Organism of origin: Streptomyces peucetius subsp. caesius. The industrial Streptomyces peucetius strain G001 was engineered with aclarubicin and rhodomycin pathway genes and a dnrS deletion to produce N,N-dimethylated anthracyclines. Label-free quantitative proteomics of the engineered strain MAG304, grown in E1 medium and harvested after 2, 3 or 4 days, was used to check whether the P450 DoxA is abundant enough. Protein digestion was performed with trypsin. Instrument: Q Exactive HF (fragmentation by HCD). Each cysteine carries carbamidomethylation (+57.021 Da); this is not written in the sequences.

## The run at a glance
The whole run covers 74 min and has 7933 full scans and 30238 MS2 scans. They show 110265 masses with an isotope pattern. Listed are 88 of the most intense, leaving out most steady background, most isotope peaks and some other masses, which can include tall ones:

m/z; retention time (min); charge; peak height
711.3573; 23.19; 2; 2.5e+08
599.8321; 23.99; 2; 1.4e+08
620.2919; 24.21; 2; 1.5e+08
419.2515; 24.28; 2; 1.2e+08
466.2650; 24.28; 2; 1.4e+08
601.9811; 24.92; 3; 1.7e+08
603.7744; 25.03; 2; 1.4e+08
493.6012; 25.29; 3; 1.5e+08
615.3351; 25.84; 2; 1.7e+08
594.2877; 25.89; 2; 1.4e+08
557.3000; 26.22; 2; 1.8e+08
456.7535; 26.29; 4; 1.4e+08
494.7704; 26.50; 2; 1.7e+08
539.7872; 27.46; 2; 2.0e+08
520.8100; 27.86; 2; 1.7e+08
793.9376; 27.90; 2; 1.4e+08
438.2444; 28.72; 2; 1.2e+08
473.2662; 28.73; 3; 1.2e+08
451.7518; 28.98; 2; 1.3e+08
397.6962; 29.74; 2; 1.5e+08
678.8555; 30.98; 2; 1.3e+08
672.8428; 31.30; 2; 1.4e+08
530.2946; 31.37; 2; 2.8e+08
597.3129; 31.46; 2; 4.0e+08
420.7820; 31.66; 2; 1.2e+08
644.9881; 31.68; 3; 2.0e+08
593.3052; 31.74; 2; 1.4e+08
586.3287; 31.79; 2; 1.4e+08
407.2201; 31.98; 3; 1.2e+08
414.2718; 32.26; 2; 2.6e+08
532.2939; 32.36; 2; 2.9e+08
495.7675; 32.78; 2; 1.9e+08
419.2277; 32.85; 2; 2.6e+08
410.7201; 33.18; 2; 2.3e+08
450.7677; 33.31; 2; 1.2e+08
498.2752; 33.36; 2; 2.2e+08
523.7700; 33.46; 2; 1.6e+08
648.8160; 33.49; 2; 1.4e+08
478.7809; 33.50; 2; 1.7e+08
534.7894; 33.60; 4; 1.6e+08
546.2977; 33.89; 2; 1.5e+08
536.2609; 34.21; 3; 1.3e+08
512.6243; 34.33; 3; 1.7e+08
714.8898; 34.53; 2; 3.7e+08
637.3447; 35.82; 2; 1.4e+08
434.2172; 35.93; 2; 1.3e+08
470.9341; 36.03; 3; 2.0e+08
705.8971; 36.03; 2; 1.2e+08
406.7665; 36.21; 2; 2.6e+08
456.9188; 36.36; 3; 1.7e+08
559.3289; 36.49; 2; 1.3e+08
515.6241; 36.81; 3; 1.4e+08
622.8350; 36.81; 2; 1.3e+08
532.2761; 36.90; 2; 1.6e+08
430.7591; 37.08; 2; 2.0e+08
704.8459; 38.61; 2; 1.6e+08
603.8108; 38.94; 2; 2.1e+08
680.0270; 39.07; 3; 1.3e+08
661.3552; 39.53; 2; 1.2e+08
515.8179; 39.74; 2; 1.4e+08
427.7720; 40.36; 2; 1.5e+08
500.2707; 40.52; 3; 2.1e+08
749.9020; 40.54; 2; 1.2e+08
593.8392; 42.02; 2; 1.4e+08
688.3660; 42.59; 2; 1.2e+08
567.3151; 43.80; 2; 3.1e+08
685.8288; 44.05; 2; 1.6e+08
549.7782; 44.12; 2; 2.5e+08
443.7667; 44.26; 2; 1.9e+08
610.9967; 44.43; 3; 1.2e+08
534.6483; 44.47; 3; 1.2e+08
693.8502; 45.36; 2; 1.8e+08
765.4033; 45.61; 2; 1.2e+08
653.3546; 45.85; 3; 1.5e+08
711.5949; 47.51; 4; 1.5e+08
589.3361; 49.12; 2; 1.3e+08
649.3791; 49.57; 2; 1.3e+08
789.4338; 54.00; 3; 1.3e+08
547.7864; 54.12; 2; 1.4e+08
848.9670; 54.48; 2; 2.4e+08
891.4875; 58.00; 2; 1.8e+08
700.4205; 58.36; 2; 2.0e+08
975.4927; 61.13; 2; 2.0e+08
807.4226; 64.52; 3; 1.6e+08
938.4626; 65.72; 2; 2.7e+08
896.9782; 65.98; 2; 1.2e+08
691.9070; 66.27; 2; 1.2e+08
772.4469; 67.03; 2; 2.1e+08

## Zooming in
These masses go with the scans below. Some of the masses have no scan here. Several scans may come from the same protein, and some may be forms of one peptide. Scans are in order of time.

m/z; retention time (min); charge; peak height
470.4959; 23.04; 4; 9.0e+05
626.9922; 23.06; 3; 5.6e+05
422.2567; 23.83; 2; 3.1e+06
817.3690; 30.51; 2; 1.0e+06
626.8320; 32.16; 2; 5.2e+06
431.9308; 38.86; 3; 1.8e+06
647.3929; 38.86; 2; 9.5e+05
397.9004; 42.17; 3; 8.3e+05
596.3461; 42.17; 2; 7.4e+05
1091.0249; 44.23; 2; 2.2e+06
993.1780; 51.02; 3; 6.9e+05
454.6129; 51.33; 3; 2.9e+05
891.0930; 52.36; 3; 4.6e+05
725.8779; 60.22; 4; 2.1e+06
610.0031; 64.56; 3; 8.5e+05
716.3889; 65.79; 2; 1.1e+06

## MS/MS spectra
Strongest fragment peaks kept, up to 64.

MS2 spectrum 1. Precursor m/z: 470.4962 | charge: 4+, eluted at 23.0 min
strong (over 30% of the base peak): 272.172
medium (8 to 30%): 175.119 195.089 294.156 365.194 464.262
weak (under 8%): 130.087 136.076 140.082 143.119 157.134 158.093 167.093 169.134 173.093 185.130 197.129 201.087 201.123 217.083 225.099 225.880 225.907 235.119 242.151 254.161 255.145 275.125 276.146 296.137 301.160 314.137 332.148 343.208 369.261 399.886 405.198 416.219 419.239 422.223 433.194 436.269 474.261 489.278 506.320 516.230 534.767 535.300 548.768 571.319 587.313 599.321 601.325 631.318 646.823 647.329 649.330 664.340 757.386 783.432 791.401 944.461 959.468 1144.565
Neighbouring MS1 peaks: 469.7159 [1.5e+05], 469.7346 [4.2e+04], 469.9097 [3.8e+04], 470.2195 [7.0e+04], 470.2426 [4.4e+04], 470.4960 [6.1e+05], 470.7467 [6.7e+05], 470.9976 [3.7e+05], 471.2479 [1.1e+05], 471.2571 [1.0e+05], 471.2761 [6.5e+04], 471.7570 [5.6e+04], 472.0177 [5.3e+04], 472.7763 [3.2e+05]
Peak annotations:
175.119  y1 +R
272.172  y2 +P
587.313  y5 +VTD
783.432  y7 +PV
195.089  b2 +HG
294.156  b3 +V
365.194  b4 +A
464.262  b5 +V
535.300  b6 +A
664.340  b7 +E
959.468  b10 +TGH
548.768  b11^2 +H
646.823  b13^2 +PV
158.093  y1-17
254.161  y2-18
255.145  y2-17
276.146  b3-18
167.093  a2
436.269  a5
169.134  internal PV-28
173.093  internal AE-28
197.129  internal PV
201.087  internal AE
201.123  internal VT
217.083  internal TD
235.119  internal HP
242.151  internal AVA
275.125  internal HH
296.137  internal TGH
314.137  internal TDP
332.148  internal GHH
433.194  internal TGHH
647.329  b13^2 13C
Likeliest peptide: HGVAVAETGHHPVVTDPR, probability 99%

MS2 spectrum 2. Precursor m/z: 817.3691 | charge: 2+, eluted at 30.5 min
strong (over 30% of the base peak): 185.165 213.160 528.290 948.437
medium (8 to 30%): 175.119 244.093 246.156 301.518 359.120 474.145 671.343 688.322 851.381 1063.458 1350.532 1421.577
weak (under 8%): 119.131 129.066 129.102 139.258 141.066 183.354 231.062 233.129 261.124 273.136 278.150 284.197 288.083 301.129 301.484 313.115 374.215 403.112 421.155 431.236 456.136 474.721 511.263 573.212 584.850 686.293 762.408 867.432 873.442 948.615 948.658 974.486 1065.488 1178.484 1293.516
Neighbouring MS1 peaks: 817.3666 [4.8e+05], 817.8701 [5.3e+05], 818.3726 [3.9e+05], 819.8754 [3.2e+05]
Peak annotations:
175.119  y1 +R
246.156  y2 +A
374.215  y4 +GA
431.236  y5 +G
528.290  y6 +P
688.322  y7 +C
851.381  y8 +Y
948.437  y9 +P
474.721  y9^2
1063.458  y10 +D
1178.484  y11 +D
1293.516  y12 +D
1350.532  y13 +G
1421.577  y14 +A
213.160  b2 +LV
284.197  b3 +A
686.293  b7
511.263  y6-17
185.165  a2
129.066  internal AG
231.062  internal DD
233.129  internal PY-28
244.093  internal AGD
261.124  internal PY
288.083  internal GDD
359.120  internal AGDD
403.112  internal GDDD
421.155  internal PYC
Likeliest peptide: LVAGDDDPYCPGGAAR, probability 99%

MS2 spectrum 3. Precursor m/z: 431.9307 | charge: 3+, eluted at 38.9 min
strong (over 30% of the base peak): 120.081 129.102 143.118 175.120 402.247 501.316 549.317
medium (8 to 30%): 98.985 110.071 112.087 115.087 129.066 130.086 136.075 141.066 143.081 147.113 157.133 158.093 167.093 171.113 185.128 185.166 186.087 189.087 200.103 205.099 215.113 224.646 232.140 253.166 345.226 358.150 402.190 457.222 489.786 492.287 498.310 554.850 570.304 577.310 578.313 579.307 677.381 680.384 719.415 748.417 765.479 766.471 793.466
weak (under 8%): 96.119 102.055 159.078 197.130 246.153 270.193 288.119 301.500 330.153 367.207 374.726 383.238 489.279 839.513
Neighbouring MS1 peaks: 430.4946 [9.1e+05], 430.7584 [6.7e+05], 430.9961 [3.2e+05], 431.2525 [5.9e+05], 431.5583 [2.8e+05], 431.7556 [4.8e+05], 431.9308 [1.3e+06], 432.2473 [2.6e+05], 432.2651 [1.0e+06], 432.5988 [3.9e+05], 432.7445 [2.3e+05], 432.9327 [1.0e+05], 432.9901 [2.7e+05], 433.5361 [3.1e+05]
Peak annotations:
175.120  y1 +R
232.140  y2 +G
345.226  y3 +L
402.247  y4 +G
501.316  y5 +V
839.513  y9
498.310  y10^2 +R
554.850  y11^2 +L
186.087  b2 +GQ
680.384  b7
793.466  b8 +L
215.113  y2-17
158.093  a2
765.479  a8
112.087  immonium R-17
Likeliest peptide: GQLRPAGLVGLGR, probability 99%

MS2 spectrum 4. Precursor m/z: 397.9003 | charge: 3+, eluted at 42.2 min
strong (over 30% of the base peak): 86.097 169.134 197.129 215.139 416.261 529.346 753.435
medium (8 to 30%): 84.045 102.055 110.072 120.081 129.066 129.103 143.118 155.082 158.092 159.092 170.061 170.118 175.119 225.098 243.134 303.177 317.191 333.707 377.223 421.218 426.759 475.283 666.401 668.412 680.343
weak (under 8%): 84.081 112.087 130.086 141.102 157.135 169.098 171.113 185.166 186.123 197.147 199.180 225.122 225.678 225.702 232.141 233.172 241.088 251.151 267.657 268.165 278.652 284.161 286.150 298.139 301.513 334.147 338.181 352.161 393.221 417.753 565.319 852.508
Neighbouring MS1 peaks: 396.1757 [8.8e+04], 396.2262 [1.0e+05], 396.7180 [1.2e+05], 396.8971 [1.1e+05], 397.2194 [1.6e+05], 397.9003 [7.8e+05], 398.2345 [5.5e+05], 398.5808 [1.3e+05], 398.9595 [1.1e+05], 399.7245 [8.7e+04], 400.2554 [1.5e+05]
Peak annotations:
175.119  y1 +R
232.141  y2 +G
303.177  y3 +A
416.261  y4 +L
529.346  y5 +L
666.401  y6 +H
333.707  y6^2
753.435  y7 +S
377.223  y7^2
852.508  y8 +V
426.759  y8^2
475.283  y9^2 +P
317.191  y9^3
243.134  b2 +EI
158.092  y1-17
286.150  y3-17
417.753  y8-18^2
225.122  b2-18
102.055  a1
215.139  a2
129.066  internal AG
169.134  internal PV-28
197.129  internal PV
225.098  internal SH
251.151  internal HL
284.161  internal PVS
338.181  internal SHL
421.218  internal PVSH
84.045  immonium E-18
86.097  immonium L/I
110.072  immonium H
112.087  immonium R-17
Likeliest peptide: EIPVSHLLAGR, probability 99%

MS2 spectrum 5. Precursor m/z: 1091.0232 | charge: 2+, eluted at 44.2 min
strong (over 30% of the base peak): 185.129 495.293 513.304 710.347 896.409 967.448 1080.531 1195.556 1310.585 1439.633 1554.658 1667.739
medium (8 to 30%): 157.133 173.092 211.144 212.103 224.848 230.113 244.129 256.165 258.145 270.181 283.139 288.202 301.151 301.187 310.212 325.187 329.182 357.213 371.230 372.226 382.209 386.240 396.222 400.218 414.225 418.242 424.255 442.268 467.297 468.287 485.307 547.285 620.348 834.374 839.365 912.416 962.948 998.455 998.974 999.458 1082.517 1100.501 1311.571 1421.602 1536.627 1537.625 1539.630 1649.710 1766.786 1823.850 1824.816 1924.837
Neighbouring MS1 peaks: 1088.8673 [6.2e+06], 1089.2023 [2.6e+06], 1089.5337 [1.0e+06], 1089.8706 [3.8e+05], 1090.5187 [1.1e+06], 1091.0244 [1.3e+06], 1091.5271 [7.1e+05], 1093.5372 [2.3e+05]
Peak annotations:
418.242  y3 +RDK
547.285  y4 +E
710.347  y5 +Y
896.409  y7 +GE
967.448  y8 +A
1080.531  y9 +I
1195.556  y10 +D
1310.585  y11 +D
1439.633  y12 +E
1554.658  y13 +D
1667.739  y14 +L
834.374  y14^2
1766.786  y15 +V
1823.850  y16 +G
912.416  y16^2
962.948  y17^2 +T
998.455  y18^2 +A
185.129  b2 +LA
256.165  b3 +A
357.213  b4 +T
513.304  b6 +GV
1100.501  b11
244.129  y2-18
1421.602  y12-18
1536.627  y13-18
1537.625  y13-17
1649.710  y14-18
396.222  b5-18
495.293  b6-18
157.133  a2
485.307  a6
173.092  internal AT
212.103  internal ATG-18
230.113  internal ATG
258.145  internal TGV
270.181  internal GVL
301.151  internal AATG
329.182  internal ATGV
371.230  internal TGVL
Likeliest peptide: LAATGVLDEDDIAGEYERDK with an M+1 precursor, probability 99%

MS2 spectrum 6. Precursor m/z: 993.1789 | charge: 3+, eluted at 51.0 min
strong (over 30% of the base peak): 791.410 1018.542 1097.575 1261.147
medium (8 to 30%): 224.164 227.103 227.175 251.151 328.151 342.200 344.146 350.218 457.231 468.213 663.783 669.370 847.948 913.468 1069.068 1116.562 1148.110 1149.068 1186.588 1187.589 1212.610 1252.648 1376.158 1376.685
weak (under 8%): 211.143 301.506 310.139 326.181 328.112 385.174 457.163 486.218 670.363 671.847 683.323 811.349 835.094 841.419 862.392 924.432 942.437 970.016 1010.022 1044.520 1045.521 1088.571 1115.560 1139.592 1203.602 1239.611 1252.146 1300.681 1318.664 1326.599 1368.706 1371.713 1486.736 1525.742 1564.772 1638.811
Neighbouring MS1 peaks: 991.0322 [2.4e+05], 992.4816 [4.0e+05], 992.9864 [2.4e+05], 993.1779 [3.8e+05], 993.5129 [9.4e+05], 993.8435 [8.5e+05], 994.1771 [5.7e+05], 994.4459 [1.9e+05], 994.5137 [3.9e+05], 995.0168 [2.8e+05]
Peak annotations:
669.370  y7
671.847  y12^2
791.410  y15^2 +PAA
847.948  y16^2 +I
913.468  y17^2 +M
970.016  y18^2 +L
1018.542  y19^2 +P
1069.068  y20^2 +T
1097.575  y21^2 +G
1148.110  y22^2 +T
1212.610  y23^2 +E
1261.147  y24^2 +P
1318.664  y25^2 +D
1376.158  y26^2 +D
227.175  b2 +II
342.200  b3 +D
457.231  b4 +D
683.323  b6 +PE
942.437  b9 +TGT
1564.772  b15
1203.602  b22^2
326.181  y3-17
1010.022  y19-17^2
1088.571  y21-18^2
1139.592  y22-17^2
1252.146  y24-18^2
1252.648  y24-17^2
924.432  b9-18
211.143  internal PL
227.103  internal PE
310.139  internal PET-18
328.112  internal DDP
328.151  internal PET
344.146  internal IDD
385.174  internal PETG
486.218  internal PETGT
Likeliest peptide: IIDDPETGTPLMIPAAPQRYEPAGTPAR, probability 99%

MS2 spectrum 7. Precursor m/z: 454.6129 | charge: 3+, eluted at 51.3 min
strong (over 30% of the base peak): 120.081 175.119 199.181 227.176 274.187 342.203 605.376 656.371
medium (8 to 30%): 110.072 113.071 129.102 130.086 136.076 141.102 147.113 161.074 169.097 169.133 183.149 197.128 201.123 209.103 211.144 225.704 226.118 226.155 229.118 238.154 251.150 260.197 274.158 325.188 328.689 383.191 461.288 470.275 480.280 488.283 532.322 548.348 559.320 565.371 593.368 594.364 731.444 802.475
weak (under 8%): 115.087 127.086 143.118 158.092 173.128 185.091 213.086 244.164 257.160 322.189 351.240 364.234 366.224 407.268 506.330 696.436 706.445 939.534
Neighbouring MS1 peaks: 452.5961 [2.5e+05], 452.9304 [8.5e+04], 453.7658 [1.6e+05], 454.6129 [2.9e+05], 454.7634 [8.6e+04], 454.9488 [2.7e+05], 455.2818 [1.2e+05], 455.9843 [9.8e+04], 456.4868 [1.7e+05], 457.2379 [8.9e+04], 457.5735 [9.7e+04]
Peak annotations:
147.113  y1 +K
260.197  y2 +L
407.268  y3 +F
506.330  y4 +V
731.444  y6 +PQ
366.224  y6^2
802.475  y7 +A
939.534  y8 +H
470.275  y8^2
197.128  b2 +VP
129.102  y1-18
130.086  y1-17
169.133  a2
110.072  immonium H
120.081  immonium F
Likeliest peptide: VPLLHAPQVFLK, probability 90%

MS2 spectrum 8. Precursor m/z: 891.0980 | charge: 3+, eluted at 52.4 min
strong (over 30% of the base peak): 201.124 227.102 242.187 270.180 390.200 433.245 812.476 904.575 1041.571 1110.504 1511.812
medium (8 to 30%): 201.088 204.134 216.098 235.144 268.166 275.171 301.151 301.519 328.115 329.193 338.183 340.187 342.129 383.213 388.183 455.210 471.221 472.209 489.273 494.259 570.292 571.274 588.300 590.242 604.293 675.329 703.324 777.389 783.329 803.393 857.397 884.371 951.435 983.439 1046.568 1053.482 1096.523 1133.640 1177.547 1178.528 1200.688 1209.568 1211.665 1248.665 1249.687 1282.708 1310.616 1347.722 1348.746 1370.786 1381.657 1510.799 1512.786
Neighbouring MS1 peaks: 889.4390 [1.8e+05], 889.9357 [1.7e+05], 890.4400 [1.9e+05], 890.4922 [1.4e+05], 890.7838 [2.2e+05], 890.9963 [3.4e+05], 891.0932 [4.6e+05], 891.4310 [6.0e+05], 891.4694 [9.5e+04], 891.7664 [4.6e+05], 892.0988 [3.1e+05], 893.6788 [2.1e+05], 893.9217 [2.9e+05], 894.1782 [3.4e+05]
Peak annotations:
204.134  y2 +GK
275.171  y3 +A
390.200  y4 +D
489.273  y5 +V
604.293  y6 +D
675.329  y7 +A
803.393  y8 +Q
1053.482  y10 +YS
1110.504  y11 +G
1209.568  y12 +V
1310.616  y13 +T
1381.657  y14 +A
201.124  b2 +TV
588.300  b6
951.435  b9 +FTD
1177.547  b11 +PE
471.221  b5-18
472.209  b5-17
570.292  b6-18
571.274  b6-17
301.151  internal SNV
340.187  internal PEI
342.129  internal DPE
388.183  internal VSSN
Likeliest peptide: TVSSNVFTDPEIATVGYSQADVDAGK, probability 99%

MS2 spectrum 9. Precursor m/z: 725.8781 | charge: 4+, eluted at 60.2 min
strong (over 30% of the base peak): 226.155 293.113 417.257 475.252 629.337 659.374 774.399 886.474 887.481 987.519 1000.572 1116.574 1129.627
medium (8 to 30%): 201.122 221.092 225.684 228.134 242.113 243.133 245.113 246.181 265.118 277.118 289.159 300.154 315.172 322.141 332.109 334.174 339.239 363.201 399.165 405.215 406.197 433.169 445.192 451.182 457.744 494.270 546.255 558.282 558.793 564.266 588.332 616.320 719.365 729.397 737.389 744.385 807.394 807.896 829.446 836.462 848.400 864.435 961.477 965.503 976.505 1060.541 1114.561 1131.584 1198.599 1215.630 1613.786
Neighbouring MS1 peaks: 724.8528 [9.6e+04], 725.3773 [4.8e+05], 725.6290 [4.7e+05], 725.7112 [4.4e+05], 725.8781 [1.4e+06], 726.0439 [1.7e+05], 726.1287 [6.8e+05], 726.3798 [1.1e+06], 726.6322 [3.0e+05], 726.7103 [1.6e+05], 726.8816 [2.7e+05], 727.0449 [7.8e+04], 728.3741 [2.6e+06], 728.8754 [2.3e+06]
Peak annotations:
289.159  y3 +GGR
417.257  y4 +K
629.337  y6 +PD
315.172  y6^2
829.446  y8 +TV
886.474  y9 +G
987.519  y10 +T
494.270  y10^2
1116.574  y11 +E
558.793  y11^2
1215.630  y12 +V
1613.786  y15 +PWD
807.394  y15^2
976.505  y18^2 +PKL
1198.599  y22^2
228.134  b3 +AVG
332.109  internal SDE
334.174  internal GYL
339.239  internal LPK
399.165  internal PWD
445.192  internal LSDE
807.896  y15^2 13C
887.481  y9 13C
Likeliest peptide: AVGYLSDELPKLPWDVETGTVPDKGGR with an M+1 precursor, probability 90%

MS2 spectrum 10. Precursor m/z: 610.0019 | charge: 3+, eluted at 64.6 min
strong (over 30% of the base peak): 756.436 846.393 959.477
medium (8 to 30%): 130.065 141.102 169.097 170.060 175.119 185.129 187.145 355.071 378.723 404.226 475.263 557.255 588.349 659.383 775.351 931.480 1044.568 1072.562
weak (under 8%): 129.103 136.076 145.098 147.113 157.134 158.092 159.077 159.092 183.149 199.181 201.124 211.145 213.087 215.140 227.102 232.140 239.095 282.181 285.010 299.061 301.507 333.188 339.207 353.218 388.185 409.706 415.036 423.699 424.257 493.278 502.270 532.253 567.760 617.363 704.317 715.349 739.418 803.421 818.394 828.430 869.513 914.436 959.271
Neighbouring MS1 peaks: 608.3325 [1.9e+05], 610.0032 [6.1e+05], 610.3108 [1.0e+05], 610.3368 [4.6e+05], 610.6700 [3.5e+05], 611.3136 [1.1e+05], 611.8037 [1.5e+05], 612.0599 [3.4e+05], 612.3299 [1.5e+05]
Peak annotations:
175.119  y1 +R
333.188  y3 +SA
404.226  y4 +A
475.263  y5 +A
588.349  y6 +L
659.383  y7 +A
756.436  y8 +P
378.723  y8^2
869.513  y9 +I
557.255  b5
704.317  b6 +F
775.351  b7 +A
388.185  b7^2
846.393  b8 +A
423.699  b8^2
959.477  b9 +L
1072.562  b10 +I
158.092  y1-17
739.418  y8-17
818.394  a8
931.480  a9
1044.568  a10
141.102  internal PA-28
157.134  internal AL-28
159.077  internal AS
169.097  internal PA
183.149  internal IP-28
185.129  internal AL
211.145  internal IP
213.087  internal PD
282.181  internal IPA
353.218  internal PALA
424.257  internal PALAA
Likeliest peptide: MGRPDFAALIPALAASAR, probability 99%

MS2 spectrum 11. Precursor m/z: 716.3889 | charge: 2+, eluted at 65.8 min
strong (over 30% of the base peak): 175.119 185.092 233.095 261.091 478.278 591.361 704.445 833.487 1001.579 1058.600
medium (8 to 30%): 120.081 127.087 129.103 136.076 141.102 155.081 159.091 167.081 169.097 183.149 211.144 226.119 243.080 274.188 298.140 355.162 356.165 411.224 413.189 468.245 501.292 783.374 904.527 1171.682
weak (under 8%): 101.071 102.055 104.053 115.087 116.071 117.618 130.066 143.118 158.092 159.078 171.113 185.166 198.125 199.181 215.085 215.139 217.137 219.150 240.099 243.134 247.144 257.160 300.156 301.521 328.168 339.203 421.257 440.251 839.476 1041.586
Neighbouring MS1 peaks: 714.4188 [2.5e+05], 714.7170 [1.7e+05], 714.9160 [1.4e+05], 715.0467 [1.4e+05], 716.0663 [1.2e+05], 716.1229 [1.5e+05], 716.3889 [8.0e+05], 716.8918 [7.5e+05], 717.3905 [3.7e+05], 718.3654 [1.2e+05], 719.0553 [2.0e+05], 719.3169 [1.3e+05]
Peak annotations:
175.119  y1 +R
274.188  y2 +V
421.257  y3 +F
478.278  y4 +G
591.361  y5 +I
704.445  y6 +L
833.487  y7 +E
904.527  y8 +A
1001.579  y9 +P
501.292  y9^2
1058.600  y10 +G
1171.682  y11 +L
261.091  b2 +EM
158.092  y1-17
257.160  y2-17
243.080  b2-18
356.165  b3-18
413.189  b4-18
102.055  a1
233.095  a2
127.087  internal GP-28
141.102  internal PA-28
143.118  internal LG-28
155.081  internal GP
169.097  internal PA
171.113  internal LG
215.139  internal EL-28
219.150  internal FV-28
226.119  internal GPA
243.134  internal EL
247.144  internal FV
298.140  internal PAE
339.203  internal LGPA
355.162  internal GPAE
411.224  internal PAEL
104.053  immonium M
120.081  immonium F
Likeliest peptide: EMLGPAELIGFVR, probability 99%

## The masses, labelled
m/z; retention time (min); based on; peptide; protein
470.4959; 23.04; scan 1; HGVAVAETGHHPVVTDPR; -
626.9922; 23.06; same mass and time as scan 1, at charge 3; HGVAVAETGHHPVVTDPR; -
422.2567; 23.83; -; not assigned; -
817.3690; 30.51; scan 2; LVAGDDDPYCPGGAAR; -
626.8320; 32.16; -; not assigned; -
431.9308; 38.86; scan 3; GQLRPAGLVGLGR; FAD binding domain-containing protein (A0ABY6I9E3)
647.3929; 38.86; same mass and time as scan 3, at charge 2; GQLRPAGLVGLGR; FAD binding domain-containing protein (A0ABY6I9E3)
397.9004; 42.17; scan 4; EIPVSHLLAGR; FAD binding domain-containing protein (A0ABY6I9E3)
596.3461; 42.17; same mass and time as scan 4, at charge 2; EIPVSHLLAGR; FAD binding domain-containing protein (A0ABY6I9E3)
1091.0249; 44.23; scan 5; LAATGVLDEDDIAGEYERDK with an M+1 precursor; -
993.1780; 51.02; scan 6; IIDDPETGTPLMIPAAPQRYEPAGTPAR; -
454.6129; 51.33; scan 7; VPLLHAPQVFLK; FAD binding domain-containing protein (A0ABY6I9E3)
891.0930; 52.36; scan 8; TVSSNVFTDPEIATVGYSQADVDAGK; -
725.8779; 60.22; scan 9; AVGYLSDELPKLPWDVETGTVPDKGGR with an M+1 precursor; -
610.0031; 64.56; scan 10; MGRPDFAALIPALAASAR; FAD binding domain-containing protein (A0ABY6I9E3)
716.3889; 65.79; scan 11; EMLGPAELIGFVR; FAD binding domain-containing protein (A0ABY6I9E3)

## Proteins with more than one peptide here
- Scans 3, 4, 7, 10 and 11: 5 peptides of FAD binding domain-containing protein (OGH68_13410, A0ABY6I9E3). These scans cover residues 47-59, 84-101 and 149-184 of its 298 residues.